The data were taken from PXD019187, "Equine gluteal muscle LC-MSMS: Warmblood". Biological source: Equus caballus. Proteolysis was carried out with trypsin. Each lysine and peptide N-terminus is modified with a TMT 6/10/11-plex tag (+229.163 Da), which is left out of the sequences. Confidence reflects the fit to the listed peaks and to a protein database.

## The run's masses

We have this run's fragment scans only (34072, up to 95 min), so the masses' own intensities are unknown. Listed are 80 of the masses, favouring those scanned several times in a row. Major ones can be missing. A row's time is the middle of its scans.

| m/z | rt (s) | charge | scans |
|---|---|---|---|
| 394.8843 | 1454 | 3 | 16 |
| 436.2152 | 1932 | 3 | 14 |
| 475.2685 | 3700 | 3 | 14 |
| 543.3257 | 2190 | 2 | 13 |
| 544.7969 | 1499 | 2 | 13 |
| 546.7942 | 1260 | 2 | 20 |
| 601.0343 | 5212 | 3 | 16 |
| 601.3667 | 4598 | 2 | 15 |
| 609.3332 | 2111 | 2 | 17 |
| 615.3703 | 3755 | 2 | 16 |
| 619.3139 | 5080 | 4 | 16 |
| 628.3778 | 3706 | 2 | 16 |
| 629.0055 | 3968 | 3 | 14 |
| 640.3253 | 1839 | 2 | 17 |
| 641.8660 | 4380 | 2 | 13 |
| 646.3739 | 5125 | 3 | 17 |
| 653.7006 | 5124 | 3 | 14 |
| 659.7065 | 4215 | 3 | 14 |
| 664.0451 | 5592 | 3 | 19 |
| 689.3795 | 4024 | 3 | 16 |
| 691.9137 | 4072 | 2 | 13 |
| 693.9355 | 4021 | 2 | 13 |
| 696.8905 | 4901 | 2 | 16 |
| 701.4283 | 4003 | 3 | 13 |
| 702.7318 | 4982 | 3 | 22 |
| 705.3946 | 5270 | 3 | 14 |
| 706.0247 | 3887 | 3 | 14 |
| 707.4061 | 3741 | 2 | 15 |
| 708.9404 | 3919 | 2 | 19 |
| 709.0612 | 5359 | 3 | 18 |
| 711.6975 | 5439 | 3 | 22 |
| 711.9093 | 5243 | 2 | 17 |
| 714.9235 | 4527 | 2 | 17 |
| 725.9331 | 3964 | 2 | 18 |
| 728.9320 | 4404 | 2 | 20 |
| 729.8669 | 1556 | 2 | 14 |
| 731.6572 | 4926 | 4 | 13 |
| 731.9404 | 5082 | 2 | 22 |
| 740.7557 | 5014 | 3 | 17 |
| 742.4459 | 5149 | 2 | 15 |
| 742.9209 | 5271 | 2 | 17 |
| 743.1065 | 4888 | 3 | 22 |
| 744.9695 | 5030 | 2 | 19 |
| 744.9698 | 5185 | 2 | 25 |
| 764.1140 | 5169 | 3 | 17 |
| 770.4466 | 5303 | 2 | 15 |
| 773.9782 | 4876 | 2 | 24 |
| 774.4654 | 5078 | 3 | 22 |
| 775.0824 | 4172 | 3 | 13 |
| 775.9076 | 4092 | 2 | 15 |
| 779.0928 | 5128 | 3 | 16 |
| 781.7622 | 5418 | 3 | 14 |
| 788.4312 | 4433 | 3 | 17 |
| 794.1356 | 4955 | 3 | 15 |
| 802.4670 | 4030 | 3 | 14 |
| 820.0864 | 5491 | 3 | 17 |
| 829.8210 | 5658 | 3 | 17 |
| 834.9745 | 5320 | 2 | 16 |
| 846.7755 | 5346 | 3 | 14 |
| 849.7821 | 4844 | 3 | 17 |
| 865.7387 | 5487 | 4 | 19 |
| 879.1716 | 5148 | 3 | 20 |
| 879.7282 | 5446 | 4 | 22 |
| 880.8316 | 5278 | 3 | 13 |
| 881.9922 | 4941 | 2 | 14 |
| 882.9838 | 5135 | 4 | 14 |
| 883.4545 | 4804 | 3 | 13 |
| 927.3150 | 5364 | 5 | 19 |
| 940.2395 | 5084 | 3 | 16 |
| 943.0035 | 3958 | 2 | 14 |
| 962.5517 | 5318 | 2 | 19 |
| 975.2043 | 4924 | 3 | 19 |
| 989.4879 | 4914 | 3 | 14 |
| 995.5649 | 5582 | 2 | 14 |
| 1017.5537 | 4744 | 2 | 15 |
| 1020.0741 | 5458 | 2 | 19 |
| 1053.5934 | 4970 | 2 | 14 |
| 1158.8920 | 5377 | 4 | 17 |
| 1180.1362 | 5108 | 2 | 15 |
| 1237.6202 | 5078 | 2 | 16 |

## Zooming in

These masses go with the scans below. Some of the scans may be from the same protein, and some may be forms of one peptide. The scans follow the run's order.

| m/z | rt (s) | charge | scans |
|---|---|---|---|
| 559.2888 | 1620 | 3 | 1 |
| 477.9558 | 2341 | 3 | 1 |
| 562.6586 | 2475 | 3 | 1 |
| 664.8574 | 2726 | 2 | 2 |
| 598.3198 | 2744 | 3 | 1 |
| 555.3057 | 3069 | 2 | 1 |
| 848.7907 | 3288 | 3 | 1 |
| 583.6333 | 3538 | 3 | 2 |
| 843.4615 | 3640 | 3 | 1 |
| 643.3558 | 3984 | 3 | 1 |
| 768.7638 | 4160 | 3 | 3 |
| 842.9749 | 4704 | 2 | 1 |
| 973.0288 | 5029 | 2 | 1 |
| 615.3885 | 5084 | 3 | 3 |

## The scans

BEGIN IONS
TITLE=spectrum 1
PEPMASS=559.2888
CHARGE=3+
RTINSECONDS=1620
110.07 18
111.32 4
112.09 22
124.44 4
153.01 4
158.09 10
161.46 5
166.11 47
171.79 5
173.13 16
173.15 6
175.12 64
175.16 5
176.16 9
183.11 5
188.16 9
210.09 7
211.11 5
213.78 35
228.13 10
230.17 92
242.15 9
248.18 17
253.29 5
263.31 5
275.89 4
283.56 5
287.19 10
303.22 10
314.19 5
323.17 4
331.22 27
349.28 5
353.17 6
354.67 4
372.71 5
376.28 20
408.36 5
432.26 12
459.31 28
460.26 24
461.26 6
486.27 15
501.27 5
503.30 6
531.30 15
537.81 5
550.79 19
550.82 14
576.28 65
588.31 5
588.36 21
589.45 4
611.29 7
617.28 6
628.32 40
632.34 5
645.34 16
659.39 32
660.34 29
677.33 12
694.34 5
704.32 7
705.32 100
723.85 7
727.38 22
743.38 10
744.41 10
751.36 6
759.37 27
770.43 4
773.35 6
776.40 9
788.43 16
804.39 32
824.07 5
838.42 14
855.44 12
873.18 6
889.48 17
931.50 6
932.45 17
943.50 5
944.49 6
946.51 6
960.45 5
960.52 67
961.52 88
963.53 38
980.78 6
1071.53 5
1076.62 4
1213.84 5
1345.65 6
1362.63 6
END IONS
Ranked matches:
1. SGSDEVQVGQERR, 99%
Fragment matches: 705.32: b5, 230.17: intact tag, 576.28: b4, 175.12: y1, 166.11: y2++, 628.32: y5-NH3, 804.39: b6, 331.22: y2, 460.26: y3, 112.09: imm. R-NH3, 727.38: y6-NH3, 550.79: y9++, 932.45: b7, 645.34: y5, 486.27: y8++, 677.33: a5, 855.44: y7-NH3, 744.41: y6, 158.09: y1-NH3, 776.40: a6, 461.26: b3, 1345.65: b11, 372.71: y6++, 314.19: y2-NH3, 323.17: y5++

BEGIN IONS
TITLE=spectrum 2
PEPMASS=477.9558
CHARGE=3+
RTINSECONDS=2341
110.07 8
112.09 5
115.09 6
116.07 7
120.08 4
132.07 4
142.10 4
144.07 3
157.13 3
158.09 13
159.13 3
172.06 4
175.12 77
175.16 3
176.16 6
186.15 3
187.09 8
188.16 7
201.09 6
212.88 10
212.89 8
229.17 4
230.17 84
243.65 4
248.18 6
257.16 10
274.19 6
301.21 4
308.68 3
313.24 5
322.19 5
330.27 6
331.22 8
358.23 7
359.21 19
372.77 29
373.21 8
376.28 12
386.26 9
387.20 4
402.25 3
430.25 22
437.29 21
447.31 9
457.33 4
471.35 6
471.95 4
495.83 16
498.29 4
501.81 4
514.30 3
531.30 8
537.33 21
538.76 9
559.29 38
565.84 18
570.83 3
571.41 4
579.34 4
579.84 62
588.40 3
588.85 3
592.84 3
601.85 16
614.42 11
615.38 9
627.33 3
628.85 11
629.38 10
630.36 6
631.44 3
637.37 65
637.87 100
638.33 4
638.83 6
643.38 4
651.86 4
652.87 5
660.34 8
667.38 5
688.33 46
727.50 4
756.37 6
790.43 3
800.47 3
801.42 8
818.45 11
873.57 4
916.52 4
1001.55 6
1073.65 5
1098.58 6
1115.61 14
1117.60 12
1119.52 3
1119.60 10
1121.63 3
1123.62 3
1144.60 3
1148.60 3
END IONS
Ranked matches:
1. EAEELKVR, 99%
Fragment matches: 230.17: intact tag, 175.12: y1, 579.84: b6++, 688.33: b4, 559.29: b3, 372.77: y4++, 430.25: b2, 537.33: y7++, 437.29: y5++, 359.21: b1, 158.09: y1-NH3, 614.42: y3-NH3, 629.38: b7++, 257.16: y2-NH3, 801.42: b5, 531.30: a3, 331.22: a1, 660.34: a4, 274.19: y2, 1073.65: y7, 112.09: imm. R-NH3, 501.81: y6++, 471.95: parent-H2O+++, 727.50: y4-NH3, 873.57: y5, 402.25: a2, 570.83: b6-H2O++, 631.44: y3

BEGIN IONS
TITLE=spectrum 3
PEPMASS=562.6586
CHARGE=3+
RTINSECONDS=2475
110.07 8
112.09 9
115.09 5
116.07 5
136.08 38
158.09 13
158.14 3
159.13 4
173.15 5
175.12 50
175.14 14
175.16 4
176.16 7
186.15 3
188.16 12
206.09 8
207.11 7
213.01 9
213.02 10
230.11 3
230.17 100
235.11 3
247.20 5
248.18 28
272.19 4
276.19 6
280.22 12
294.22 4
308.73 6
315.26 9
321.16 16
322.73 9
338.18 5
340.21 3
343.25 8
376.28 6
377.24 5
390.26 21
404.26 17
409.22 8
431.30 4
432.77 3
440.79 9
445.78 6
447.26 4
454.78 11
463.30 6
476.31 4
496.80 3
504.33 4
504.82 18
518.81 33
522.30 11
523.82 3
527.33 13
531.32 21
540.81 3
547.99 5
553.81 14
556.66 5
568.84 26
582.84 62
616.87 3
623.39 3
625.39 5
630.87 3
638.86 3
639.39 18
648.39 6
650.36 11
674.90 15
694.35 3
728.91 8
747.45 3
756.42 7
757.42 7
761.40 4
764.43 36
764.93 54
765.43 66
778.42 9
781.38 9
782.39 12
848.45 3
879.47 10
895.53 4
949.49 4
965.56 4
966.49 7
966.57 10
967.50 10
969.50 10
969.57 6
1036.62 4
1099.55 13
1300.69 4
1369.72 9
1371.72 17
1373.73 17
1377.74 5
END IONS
Ranked matches:
1. KGYTQQLAYR, 99%
Fragment matches: 230.17: intact tag, 582.84: b6++, 175.12: y1, 136.08: imm. Y, 518.81: b5++, 639.39: b7++, 404.26: b3++, 321.16: y2-NH3, 674.90: b8++, 1099.55: y9, 158.09: y1-NH3, 522.30: y4, 454.78: b4++, 650.36: y5, 879.47: y7, 322.73: b2++, 778.42: y6, 112.09: imm. R-NH3, 409.22: y3, 445.78: b4-H2O++, 556.66: parent-H2O+++, 338.18: y2, 294.22: b1++, 761.40: y6-NH3, 1036.62: b5, 630.87: b7-NH3++

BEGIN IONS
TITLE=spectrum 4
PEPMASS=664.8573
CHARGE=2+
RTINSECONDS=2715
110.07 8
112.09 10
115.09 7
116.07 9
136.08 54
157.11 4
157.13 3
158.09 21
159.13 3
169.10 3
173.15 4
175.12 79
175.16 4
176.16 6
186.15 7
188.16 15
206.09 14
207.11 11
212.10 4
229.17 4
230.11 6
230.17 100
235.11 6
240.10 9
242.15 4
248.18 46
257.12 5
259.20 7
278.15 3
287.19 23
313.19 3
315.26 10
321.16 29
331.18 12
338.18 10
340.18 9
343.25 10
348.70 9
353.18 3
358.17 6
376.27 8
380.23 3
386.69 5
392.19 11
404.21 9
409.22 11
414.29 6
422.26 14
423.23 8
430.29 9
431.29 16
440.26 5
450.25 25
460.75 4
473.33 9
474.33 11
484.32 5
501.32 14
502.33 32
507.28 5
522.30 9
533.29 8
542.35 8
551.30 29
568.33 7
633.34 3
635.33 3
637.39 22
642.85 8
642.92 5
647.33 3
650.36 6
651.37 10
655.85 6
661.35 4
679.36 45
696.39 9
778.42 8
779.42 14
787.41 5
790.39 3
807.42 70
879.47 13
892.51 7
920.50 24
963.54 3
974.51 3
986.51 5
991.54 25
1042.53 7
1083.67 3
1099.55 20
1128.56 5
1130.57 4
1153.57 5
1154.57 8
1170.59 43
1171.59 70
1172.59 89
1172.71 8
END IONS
Relative to scan 3, this peptide measures about 357.25 Da lighter. Shared peaks include scan 3's y1, y2, y3, y4, y5, y6 and y7. Moved by the same mass: scan 3's b5 to 679.36 (b4 here).
Ranked matches:
1. GYTQQLAYR, 99%
Fragment matches: 230.17: intact tag, 175.12: y1, 807.42: b5, 136.08: imm. Y, 679.36: b4, 321.16: y2-NH3, 551.30: b3, 450.25: b2, 991.54: b7, 920.50: b6, 287.19: b1, 158.09: y1-NH3, 779.42: a5, 422.26: a2, 879.47: y7, 392.19: y3-NH3, 409.22: y3, 112.09: imm. R-NH3, 651.37: a4, 338.18: y2, 522.30: y4, 778.42: y6, 533.29: b3-H2O, 1042.53: y8, 259.20: a1, 892.51: a6, 358.17: int. TQQ, 650.36: y5, 655.85: parent-H2O++, 157.11: y1-H2O, 661.35: b4-H2O, 963.54: a7, 313.19: int. QLA, 790.39: b5-NH3, 633.34: y5-NH3, 974.51: b7-NH3

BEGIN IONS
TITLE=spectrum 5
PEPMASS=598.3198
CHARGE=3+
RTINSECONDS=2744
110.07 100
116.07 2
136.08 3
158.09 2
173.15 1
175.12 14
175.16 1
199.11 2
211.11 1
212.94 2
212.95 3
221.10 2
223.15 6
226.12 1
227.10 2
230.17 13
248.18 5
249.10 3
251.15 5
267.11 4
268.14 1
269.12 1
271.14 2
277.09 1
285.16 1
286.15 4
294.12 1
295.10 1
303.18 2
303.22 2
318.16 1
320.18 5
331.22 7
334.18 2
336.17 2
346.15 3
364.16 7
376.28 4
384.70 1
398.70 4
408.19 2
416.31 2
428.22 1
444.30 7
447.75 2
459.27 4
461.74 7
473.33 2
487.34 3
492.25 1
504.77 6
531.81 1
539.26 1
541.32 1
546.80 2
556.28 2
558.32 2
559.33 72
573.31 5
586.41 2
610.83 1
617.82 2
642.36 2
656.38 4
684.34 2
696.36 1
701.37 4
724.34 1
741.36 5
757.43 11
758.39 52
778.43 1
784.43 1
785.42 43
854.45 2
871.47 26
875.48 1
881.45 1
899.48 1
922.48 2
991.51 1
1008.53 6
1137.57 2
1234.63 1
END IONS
Ranked matches:
1. TLDPEHLGQNGVQR, 99%
Fragment matches: 110.07: imm. H, 559.33: b3, 758.39: y7, 785.42: b5, 871.47: y8, 175.12: y1, 230.17: intact tag, 757.43: a5, 331.22: b1, 444.30: b2, 461.74: b6++, 364.16: int. PEH, 223.15: int. HL-CO, 504.77: y9++, 1008.53: y9, 741.36: y7-NH3, 573.31: y5, 251.15: int. HL, 267.11: int. EH, 701.37: y6, 459.27: y4, 286.15: y2-NH3, 656.38: b4, 249.10: int. EH-H2O, 346.15: int. PEH-H2O, 158.09: y1-NH3, 556.28: y5-NH3, 617.82: y11++, 227.10: int. PE, 303.18: y2, 684.34: y6-NH3, 922.48: b6, 854.45: y8-NH3, 199.11: int. PE-CO, 303.22: a1, 416.31: a2, 271.14: int. NGV, 1137.57: y10, 546.80: b8++, 1234.63: y11, 696.36: b11++, 285.16: int. GVQ, 541.32: b3-H2O, 610.83: b9++, 991.51: y9-NH3

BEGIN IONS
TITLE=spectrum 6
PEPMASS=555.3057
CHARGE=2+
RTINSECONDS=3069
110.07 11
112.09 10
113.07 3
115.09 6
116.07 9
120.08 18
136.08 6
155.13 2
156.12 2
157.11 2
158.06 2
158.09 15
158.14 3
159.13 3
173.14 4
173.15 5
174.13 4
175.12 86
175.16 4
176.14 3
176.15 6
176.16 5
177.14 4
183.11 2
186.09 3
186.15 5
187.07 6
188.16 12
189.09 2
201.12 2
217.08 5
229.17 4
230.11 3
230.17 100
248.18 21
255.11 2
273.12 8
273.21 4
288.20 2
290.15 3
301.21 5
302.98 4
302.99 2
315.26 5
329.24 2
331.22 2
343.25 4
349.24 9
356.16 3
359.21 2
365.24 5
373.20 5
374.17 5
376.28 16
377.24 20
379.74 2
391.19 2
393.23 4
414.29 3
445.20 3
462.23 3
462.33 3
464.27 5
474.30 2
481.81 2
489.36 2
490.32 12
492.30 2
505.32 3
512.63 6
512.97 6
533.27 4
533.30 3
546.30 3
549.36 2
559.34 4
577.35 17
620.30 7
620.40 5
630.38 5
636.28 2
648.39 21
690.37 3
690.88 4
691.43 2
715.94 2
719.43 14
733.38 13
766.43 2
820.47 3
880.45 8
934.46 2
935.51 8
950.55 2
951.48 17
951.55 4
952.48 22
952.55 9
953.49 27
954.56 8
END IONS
Ranked matches:
1. FLSAATDR, 99%
Fragment matches: 230.17: intact tag, 175.12: y1, 648.39: b4, 377.24: b1, 120.08: imm. F, 577.35: b3, 158.09: y1-NH3, 719.43: b5, 733.38: y7, 490.32: b2, 112.09: imm. R-NH3, 349.24: a1, 935.51: b7, 273.12: y2-NH3, 620.30: y6, 374.17: y3-NH3, 630.38: b4-H2O, 620.40: a4, 559.34: b3-H2O, 533.27: y5, 546.30: parent-H2O++, 230.11: int. SAA, 462.33: a2, 290.15: y2, 462.23: y4, 820.47: b6, 445.20: y4-NH3, 391.19: y3, 691.43: a5, 157.11: y1-H2O, 549.36: a3

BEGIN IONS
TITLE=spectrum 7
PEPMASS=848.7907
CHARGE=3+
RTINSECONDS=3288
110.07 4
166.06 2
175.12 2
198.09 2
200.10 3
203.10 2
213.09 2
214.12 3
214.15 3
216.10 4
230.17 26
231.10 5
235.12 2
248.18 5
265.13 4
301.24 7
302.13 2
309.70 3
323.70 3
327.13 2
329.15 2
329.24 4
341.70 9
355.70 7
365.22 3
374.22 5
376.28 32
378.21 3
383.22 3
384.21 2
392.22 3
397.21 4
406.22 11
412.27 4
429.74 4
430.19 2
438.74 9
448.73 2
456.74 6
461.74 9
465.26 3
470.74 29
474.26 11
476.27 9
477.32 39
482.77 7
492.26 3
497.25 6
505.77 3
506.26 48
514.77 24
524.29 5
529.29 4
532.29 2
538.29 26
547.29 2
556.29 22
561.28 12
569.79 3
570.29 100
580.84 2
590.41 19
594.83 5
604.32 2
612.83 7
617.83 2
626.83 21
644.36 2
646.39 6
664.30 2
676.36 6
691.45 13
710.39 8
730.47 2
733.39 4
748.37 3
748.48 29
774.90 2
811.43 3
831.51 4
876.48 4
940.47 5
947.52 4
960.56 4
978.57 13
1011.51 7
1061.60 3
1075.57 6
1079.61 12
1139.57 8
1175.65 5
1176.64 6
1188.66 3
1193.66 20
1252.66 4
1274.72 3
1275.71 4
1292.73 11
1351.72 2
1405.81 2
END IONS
Ranked matches:
1. VM[Oxidation]PHTEAQIVNTETGTLTK, 99%
Fragment matches: 570.29: b8++, 506.26: b7++, 477.32: y2, 376.28: y1, 748.48: y5, 470.74: b6++, 230.17: intact tag, 626.83: b9++, 1193.66: y9, 590.41: y3, 978.57: y7, 691.45: y4, 561.28: b8-H2O++, 1079.61: y8, 406.22: b5++, 1292.73: y10, 476.27: b2, 461.74: b6-H2O++, 710.39: b4, 1139.57: b8, 1011.51: b7, 355.70: b4++, 301.24: a1, 497.25: b7-H2O++, 676.36: b10++, 1075.57: b8-CH4SO, 646.39: b4-CH4SO, 1176.64: y9-NH3, 231.10: int. TE, 940.47: b6, 1175.65: y9-H2O, 110.07: imm. H, 831.51: y6-H2O, 412.27: b2-CH4SO, 216.10: int. NT, 733.39: b11++, 960.56: y7-H2O, 397.21: b5-H2O++, 329.24: b1, 947.52: b7-CH4SO, 1252.66: b9, 1275.71: y10-NH3, 876.48: b6-CH4SO, 1188.66: b9-CH4SO, 811.43: b5, 214.12: int. VN, 200.10: int. AQ, 1061.60: y8-H2O, 1274.72: y10-H2O, 617.83: b9-H2O++, 235.12: int. PH, 302.13: int. TEA, 1351.72: b10, 213.09: int. TE-H2O, 1405.81: y11, 774.90: b12-H2O++, 203.10: int. TE-CO, 730.47: y5-H2O, 430.19: int. TEAQ, 329.15: int. EAQ, 198.09: int. NT-H2O, 664.30: int. PHTEAQ

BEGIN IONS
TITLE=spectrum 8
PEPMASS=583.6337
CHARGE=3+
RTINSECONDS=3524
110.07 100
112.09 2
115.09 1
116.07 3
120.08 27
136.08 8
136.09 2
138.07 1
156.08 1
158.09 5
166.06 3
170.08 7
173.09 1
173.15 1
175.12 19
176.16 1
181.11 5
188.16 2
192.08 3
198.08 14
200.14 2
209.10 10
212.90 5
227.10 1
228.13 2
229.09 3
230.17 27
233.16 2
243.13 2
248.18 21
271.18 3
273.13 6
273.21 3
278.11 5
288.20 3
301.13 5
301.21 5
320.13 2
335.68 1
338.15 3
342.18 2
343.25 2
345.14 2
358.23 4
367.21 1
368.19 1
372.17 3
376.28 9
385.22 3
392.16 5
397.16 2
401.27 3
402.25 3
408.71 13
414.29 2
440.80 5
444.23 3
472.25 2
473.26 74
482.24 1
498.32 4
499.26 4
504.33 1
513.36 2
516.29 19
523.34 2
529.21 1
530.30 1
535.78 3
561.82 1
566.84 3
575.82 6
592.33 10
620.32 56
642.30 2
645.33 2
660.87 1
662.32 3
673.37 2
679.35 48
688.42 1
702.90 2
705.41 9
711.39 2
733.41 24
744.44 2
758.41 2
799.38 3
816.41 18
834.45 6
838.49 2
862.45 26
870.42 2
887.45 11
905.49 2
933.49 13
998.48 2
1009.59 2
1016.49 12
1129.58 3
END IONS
Ranked matches:
1. AGDFLEAHYNNLR, 99%
Fragment matches: 110.07: imm. H, 473.26: b3, 620.32: b4, 679.35: y5, 230.17: intact tag, 120.08: imm. F, 862.45: b6, 733.41: b5, 175.12: y1, 516.29: y4, 816.41: y6, 408.71: y6++, 933.49: b7, 1016.49: y8, 887.45: y7, 209.10: int. AH, 592.33: a4, 705.41: a5, 136.08: imm. Y, 834.45: a6, 273.13: int. HY-CO, 301.13: int. HY, 278.11: int. YN, 301.21: b1, 158.09: y1-NH3, 181.11: int. AH-CO, 392.16: int. YNN, 499.26: y4-NH3, 358.23: b2, 662.32: y5-NH3, 385.22: y3-NH3, 338.15: int. EAH, 229.09: int. NN, 535.78: b8++, 288.20: y2, 1129.58: y9, 273.21: a1, 402.25: y3, 799.38: y6-NH3, 372.17: int. AHY, 271.18: y2-NH3, 444.23: y7++, 112.09: imm. R-NH3, 905.49: a7, 320.13: int. EAH-H2O, 243.13: int. LE, 200.14: int. NL-CO, 998.48: y8-H2O, 342.18: int. NNL, 228.13: int. NL, 870.42: y7-NH3, 529.21: int. HYNN

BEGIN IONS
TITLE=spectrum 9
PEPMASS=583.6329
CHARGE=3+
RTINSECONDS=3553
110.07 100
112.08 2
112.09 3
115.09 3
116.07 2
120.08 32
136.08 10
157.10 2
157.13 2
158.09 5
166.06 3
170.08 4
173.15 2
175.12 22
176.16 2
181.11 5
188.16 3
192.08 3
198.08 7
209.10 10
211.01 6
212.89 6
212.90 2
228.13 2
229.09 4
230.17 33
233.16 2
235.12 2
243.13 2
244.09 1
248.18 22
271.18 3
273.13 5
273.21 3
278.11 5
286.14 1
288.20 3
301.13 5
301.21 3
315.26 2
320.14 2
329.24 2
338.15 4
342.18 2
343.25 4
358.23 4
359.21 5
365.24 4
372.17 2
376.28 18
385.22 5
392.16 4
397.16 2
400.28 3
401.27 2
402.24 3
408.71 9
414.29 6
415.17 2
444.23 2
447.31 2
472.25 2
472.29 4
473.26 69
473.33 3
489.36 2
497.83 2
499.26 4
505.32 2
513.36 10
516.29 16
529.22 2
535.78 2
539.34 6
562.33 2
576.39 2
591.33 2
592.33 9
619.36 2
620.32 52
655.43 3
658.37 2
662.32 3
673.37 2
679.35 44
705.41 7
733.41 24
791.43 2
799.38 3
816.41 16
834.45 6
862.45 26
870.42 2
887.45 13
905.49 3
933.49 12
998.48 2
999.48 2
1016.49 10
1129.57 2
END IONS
Same precursor as scan 8 and at about the same time. Recurring here: scan 8's y4, y5, y6, y6++, y7, y7++, y8 and y9.
Ranked matches:
1. AGDFLEAHYNNLR, 99%
Fragment matches: 110.07: imm. H, 473.26: b3, 620.32: b4, 679.35: y5, 230.17: intact tag, 120.08: imm. F, 862.45: b6, 733.41: b5, 175.12: y1, 516.29: y4, 816.41: y6, 887.45: y7, 933.49: b7, 209.10: int. AH, 1016.49: y8, 136.08: imm. Y, 408.71: y6++, 592.33: a4, 705.41: a5, 834.45: a6, 273.13: int. HY-CO, 181.11: int. AH-CO, 385.22: y3-NH3, 158.09: y1-NH3, 278.11: int. YN, 301.13: int. HY, 499.26: y4-NH3, 358.23: b2, 229.09: int. NN, 392.16: int. YNN, 338.15: int. EAH, 662.32: y5-NH3, 288.20: y2, 301.21: b1, 112.09: imm. R-NH3, 402.24: y3, 799.38: y6-NH3, 273.21: a1, 271.18: y2-NH3, 905.49: a7, 444.23: y7++, 529.22: int. HYNN, 243.13: int. LE, 535.78: b8++, 870.42: y7-NH3, 320.14: int. EAH-H2O, 342.18: int. NNL, 415.17: int. HYN, 228.13: int. NL, 372.17: int. AHY, 999.48: y8-H2O isotope, 1129.57: y9, 998.48: y8-H2O

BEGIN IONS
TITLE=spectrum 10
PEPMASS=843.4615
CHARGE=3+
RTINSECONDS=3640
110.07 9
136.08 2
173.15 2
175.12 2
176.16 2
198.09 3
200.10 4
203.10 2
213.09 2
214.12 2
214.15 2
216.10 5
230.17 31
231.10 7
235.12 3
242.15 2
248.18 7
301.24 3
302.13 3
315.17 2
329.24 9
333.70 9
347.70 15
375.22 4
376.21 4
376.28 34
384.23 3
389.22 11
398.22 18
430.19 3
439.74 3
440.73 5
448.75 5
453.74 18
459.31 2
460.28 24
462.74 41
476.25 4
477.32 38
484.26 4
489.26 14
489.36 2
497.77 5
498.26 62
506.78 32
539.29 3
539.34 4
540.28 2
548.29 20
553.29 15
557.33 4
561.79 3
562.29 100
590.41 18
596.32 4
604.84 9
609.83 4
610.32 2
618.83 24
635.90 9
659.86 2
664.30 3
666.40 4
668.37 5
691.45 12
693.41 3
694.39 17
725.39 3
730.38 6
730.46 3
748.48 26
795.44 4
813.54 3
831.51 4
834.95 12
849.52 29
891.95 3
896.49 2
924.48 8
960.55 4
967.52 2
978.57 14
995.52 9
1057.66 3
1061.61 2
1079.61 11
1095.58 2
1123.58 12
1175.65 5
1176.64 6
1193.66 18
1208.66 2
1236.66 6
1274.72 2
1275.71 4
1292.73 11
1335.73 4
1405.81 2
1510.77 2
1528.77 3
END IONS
Against scan 7, this peptide measures about 15.99 Da lighter. The peaks in common include scan 7's y3, y4, y5, y7, y8, y9, y10 and y11. Shifted by that mass, divided by the ion's charge: scan 7's b2 to 460.28, b4 to 694.39, b4++ to 347.70, b5 to 795.44, b5++ to 398.22.
Ranked matches:
1. VMPHTEAQIVNTETGTLTK, 99%
Fragment matches: 562.29: b8++, 498.26: b7++, 462.74: b6++, 477.32: y2, 376.28: y1, 230.17: intact tag, 849.52: y6, 748.48: y5, 618.83: b9++, 460.28: b2, 1193.66: y9, 398.22: b5++, 453.74: b6-H2O++, 590.41: y3, 694.39: b4, 347.70: b4++, 553.29: b8-H2O++, 489.26: b7-H2O++, 978.57: y7, 1123.58: b8, 691.45: y4, 389.22: b5-H2O++, 1079.61: y8, 1292.73: y10, 995.52: b7, 329.24: b1, 110.07: imm. H, 924.48: b6, 231.10: int. TE, 1176.64: y9-NH3, 1236.66: b9, 668.37: b10++, 216.10: int. NT, 1175.65: y9-H2O, 795.44: b5, 666.40: a4, 1275.71: y10-NH3, 557.33: b3, 200.10: int. AQ, 1335.73: b10, 831.51: y6-H2O, 960.55: y7-H2O, 609.83: b9-H2O++, 235.12: int. PH, 302.13: int. TEA, 725.39: b11++, 430.19: int. TEAQ, 301.24: a1, 730.46: y5-H2O, 664.30: int. PHTEAQ, 198.09: int. NT-H2O, 214.12: int. VN, 1405.81: y11, 1061.61: y8-H2O, 610.32: b9-NH3++, 1274.72: y10-H2O, 203.10: int. TE-CO, 1095.58: a8, 214.15: int. QI-CO, 213.09: int. TE-H2O, 896.49: a6, 1208.66: a9, 659.86: b10-NH3++, 459.31: y2-H2O, 242.15: int. QI, 967.52: a7, 315.17: int. VNT

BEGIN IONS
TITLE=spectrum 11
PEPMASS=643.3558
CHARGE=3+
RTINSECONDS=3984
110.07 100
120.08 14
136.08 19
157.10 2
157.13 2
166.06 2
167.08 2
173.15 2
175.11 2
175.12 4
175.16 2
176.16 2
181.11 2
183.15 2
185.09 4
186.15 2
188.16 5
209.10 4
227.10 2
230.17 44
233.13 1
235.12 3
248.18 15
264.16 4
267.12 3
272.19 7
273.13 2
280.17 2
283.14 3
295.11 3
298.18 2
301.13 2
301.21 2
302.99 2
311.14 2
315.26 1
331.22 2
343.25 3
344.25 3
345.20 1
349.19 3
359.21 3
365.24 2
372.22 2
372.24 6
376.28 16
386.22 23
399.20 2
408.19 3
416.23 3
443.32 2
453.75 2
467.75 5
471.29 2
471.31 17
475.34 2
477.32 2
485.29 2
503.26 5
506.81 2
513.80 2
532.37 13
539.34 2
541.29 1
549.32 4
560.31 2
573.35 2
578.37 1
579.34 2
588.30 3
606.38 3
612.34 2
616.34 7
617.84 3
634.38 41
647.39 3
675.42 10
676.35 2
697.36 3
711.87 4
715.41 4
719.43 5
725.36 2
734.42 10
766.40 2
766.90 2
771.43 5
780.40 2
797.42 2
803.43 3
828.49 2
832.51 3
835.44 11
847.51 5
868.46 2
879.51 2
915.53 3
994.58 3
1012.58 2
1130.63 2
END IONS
Ranked matches:
1. AAVYHYFISDGVK, 99%
Fragment matches: 110.07: imm. H, 230.17: intact tag, 634.38: b4, 386.22: b5++, 136.08: imm. Y, 471.31: b3, 376.28: y1, 120.08: imm. F, 532.37: y3, 734.42: y5, 372.24: b2, 847.51: y6, 771.43: b5, 467.75: b6++, 283.14: int. YF-CO, 647.39: y4, 994.58: y7, 606.38: a4, 344.25: a2, 157.10: int. GV, 443.32: a3, 273.13: int. YH-CO, 301.21: b1, 301.13: int. YH, 475.34: y2, 311.14: int. YF, 541.29: b7++

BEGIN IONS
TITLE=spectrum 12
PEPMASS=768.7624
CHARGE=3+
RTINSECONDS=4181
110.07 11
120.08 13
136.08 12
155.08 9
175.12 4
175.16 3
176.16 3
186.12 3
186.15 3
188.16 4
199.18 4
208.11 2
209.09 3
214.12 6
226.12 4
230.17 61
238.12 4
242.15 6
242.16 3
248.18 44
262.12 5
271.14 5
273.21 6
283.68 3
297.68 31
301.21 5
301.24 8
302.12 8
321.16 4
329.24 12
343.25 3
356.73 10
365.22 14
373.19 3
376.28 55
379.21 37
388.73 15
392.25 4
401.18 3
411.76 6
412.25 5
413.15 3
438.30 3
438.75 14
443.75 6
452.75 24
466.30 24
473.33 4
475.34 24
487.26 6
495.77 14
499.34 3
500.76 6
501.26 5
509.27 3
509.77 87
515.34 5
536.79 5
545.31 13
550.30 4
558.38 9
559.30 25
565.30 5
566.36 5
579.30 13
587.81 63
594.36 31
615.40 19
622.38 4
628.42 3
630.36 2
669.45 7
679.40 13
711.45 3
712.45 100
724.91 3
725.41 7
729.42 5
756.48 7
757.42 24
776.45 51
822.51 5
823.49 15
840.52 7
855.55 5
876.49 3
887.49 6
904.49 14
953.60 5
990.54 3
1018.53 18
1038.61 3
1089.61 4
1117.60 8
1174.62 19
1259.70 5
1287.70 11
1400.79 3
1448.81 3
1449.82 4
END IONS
Ranked matches:
1. VHQYFNVGLIQPGM[Oxidation]VK, 99%
Fragment matches: 712.45: y5-CH4SO, 509.77: b6++, 587.81: b8++, 230.17: intact tag, 376.28: y1, 776.45: y5, 379.21: b4++, 297.68: b3++, 594.36: b3, 559.30: b7++, 475.34: y2, 452.75: b5++, 466.30: b2, 757.42: b4, 615.40: y4-CH4SO, 1174.62: b8, 1018.53: b6, 388.73: y5++, 904.49: b5, 679.40: y4, 120.08: imm. F, 579.30: b8-NH3++, 329.24: b1, 136.08: imm. Y, 110.07: imm. H, 1287.70: b9, 356.73: y5-CH4SO++, 558.38: y3-CH4SO, 155.08: int. PG, 302.12: int. PGM[Oxidation], 301.24: a1, 1117.60: b7, 840.52: y6-CH4SO, 500.76: b6-H2O++, 214.12: int. NV, 242.15: int. IQ, 887.49: y6-NH3, 262.12: int. FN, 271.14: int. NVG, 501.26: b6-NH3++, 729.42: a4, 566.36: a3, 1259.70: a9, 953.60: y7-CH4SO, 622.38: y3, 1089.61: a7, 550.30: b7-H2O++, 226.12: int. QP, 401.18: int. PGM[Oxidation]V, 186.12: int. NV-CO, 990.54: a6, 876.49: a5, 438.30: a2, 1400.79: b10

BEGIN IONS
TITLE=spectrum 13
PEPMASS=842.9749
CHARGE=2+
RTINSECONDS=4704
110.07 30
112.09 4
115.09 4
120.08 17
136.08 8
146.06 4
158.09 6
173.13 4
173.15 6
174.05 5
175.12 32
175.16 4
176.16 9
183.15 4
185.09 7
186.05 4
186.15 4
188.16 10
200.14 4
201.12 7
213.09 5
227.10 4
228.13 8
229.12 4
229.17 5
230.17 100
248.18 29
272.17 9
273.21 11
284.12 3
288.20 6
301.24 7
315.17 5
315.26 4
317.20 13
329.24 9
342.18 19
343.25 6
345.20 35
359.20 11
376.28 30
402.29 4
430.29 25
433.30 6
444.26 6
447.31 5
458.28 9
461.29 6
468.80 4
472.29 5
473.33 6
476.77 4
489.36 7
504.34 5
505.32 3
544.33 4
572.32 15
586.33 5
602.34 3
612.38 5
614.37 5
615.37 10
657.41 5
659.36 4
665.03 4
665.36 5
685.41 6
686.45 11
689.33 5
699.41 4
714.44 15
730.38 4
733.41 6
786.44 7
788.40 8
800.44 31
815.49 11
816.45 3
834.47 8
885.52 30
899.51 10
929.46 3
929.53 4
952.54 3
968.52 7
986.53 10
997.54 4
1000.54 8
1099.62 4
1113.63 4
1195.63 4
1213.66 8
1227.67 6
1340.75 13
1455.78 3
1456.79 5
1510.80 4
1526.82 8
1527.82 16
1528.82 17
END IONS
Ranked matches:
1. DLNLDVSINLPSR, 99%
Fragment matches: 230.17: intact tag, 345.20: b1, 175.12: y1, 800.44: b5, 885.52: y8, 430.29: a2, 342.18: y3-NH3, 572.32: b3, 1340.75: y12, 317.20: a1, 359.20: y3, 986.53: b7, 899.51: b6, 458.28: b2, 1000.54: y9, 834.47: parent-NH3++, 1213.66: b9, 968.52: b7-H2O, 786.44: y7, 158.09: y1-NH3, 1227.67: y11, 685.41: b4, 315.17: int. SIN, 586.33: y5, 472.29: y4, 657.41: a4, 112.09: imm. R-NH3, 544.33: a3, 1113.63: y10, 699.41: y6, 1099.62: b8

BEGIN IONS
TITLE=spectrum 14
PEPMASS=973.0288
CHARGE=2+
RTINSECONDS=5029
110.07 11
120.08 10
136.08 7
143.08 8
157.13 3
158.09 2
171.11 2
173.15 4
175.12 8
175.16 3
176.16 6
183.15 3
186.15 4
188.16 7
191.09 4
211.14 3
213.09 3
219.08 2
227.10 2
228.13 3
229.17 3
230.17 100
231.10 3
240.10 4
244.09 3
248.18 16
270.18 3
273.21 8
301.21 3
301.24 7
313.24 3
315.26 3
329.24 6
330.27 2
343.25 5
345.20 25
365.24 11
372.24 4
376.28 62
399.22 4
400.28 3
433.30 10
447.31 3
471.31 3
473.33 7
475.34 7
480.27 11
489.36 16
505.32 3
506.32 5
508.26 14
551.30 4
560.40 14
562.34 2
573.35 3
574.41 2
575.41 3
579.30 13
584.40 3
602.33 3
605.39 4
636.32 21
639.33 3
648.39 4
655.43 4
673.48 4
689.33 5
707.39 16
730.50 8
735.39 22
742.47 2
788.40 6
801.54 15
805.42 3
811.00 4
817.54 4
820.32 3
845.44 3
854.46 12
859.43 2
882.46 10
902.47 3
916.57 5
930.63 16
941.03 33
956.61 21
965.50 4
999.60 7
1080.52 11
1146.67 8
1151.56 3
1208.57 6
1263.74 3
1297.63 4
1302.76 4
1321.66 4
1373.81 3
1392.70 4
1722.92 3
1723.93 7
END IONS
Ranked matches:
1. DYAGVFM[Oxidation]DAGLALK, 99%
Fragment matches: 230.17: intact tag, 376.28: y1, 941.03: parent-CH4SO++, 345.20: b1, 735.39: b5, 636.32: b4, 489.36: y2, 707.39: a5, 801.54: y6, 508.26: b2, 560.40: y3, 579.30: b3, 854.46: a6, 1080.52: b8-CH4SO, 480.27: a2, 120.08: imm. F, 882.46: b6, 1146.67: y9-CH4SO, 730.50: y5, 999.60: y8-CH4SO, 136.08: imm. Y, 1208.57: b10-CH4SO, 916.57: y7, 551.30: a3, 1392.70: b12-CH4SO, 1321.66: b11-CH4SO, 1302.76: y11-CH4SO, 673.48: y4, 965.50: b7-CH4SO, 244.09: int. DAG, 1373.81: y12-CH4SO, 228.13: int. AGV, 1151.56: b9-CH4SO

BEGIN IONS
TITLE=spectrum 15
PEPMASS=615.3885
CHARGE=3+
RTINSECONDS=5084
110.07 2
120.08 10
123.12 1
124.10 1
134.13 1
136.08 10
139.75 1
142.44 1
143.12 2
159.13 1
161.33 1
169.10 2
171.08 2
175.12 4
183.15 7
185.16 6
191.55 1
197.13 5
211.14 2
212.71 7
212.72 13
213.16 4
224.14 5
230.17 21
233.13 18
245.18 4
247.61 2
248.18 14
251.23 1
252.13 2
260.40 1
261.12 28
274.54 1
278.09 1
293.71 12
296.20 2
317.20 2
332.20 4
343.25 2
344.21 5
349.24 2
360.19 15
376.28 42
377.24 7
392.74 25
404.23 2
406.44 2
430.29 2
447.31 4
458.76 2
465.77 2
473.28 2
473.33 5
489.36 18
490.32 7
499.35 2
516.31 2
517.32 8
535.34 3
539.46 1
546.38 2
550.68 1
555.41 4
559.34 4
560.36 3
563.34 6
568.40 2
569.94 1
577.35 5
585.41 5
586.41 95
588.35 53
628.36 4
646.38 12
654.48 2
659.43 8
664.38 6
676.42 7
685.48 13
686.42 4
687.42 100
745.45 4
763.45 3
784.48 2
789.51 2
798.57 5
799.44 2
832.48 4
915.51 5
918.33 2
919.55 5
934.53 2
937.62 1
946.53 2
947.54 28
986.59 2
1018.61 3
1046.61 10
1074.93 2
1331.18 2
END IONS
Ranked matches:
1. SSLAVPYVIVPLK, 99%
Fragment matches: 687.42: b5, 586.41: y3, 588.35: b4, 376.28: y1, 261.12: int. PY, 947.54: b7, 230.17: intact tag, 233.13: int. PY-CO, 489.36: y2, 360.19: int. VPY, 685.48: y4, 293.71: y3++, 136.08: imm. Y, 1046.61: b8, 517.32: b3, 659.43: a5, 183.15: int. PL-CO, 185.16: int. VI-CO, 919.55: a7, 197.13: int. VP, 798.57: y5, 245.18: y2++, 213.16: int. VI, 560.36: a4, 1018.61: a8, 211.14: int. PL, 568.40: y3-H2O, 317.20: b1, 473.28: int. PYVI, 404.23: b2, 784.48: b6

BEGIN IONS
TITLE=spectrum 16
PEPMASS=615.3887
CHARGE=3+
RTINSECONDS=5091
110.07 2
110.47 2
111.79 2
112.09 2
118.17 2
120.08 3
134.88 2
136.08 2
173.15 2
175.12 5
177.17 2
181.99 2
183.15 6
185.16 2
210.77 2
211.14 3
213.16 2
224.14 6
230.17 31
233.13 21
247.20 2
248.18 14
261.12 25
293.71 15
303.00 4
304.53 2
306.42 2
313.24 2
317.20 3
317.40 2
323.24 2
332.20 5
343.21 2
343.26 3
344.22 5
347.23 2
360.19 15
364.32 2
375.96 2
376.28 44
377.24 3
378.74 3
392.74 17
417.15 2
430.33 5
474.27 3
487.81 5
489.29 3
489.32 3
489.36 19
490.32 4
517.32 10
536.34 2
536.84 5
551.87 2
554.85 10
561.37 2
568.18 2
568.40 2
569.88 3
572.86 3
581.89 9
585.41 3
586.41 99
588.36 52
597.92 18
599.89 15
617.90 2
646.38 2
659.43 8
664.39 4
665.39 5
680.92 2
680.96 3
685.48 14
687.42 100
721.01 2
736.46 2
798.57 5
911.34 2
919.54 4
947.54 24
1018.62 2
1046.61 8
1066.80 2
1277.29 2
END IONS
Same precursor as scan 15 and at about the same time. Recurring here: scan 15's b7, b8, y1, y2, y3, y3++, y4 and y5.
Ranked matches:
1. SSLAVPYVIVPLK, 99%
Fragment matches: 687.42: b5, 586.41: y3, 588.36: b4, 376.28: y1, 230.17: intact tag, 261.12: int. PY, 947.54: b7, 233.13: int. PY-CO, 489.36: y2, 360.19: int. VPY, 293.71: y3++, 685.48: y4, 517.32: b3, 659.43: a5, 1046.61: b8, 183.15: int. PL-CO, 798.57: y5, 919.54: a7, 211.14: int. PL, 489.32: a3, 317.20: b1, 1018.62: a8, 136.08: imm. Y, 568.40: y3-H2O, 185.16: int. VI-CO, 213.16: int. VI

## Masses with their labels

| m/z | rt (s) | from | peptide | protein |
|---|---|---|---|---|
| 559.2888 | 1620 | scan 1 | SGSDEVQVGQERR | Complement C3 (A0A9L0RG95) |
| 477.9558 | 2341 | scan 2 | EAEELKVR | Complement C3 (A0A9L0RG95) |
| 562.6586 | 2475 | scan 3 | KGYTQQLAYR | Complement C3 (A0A9L0RG95) |
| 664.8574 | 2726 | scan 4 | GYTQQLAYR | Complement C3 (A0A9L0RG95) |
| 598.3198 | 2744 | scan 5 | TLDPEHLGQNGVQR | Complement C3 (A0A9L0RG95) |
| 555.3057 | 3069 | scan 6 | FLSAATDR | Complement C3 (A0A9L0RG95) |
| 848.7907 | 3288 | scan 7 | VM[Oxidation]PHTEAQIVNTETGTLTK | ACSF2 |
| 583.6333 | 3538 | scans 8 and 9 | AGDFLEAHYNNLR | Complement C3 (A0A9L0RG95) |
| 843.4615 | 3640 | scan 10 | VMPHTEAQIVNTETGTLTK | ACSF2 |
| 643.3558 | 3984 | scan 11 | AAVYHYFISDGVK | Complement C3 (A0A9L0RG95) |
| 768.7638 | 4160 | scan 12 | VHQYFNVGLIQPGM[Oxidation]VK | Complement C3 (A0A9L0RG95) |
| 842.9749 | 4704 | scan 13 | DLNLDVSINLPSR | Complement C3 (A0A9L0RG95) |
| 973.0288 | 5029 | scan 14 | DYAGVFM[Oxidation]DAGLALK | Complement C3 (A0A9L0RG95) |
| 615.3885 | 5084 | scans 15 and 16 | SSLAVPYVIVPLK | Complement C3 (A0A9L0RG95) |

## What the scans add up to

- Scans 1, 2, 3, 4, 5, 6, 8, 9, 11, 12, 13, 14, 15 and 16: 12 peptides of Complement C3 (C3, A0A9L0RG95). These scans cover residues 706-719, 929-936, 965-977, 987-999, 1019-1032, 1124-1133, 1245-1257, 1283-1290, 1364-1376, 1536-1551 and 1644-1656 of its 1736 residues.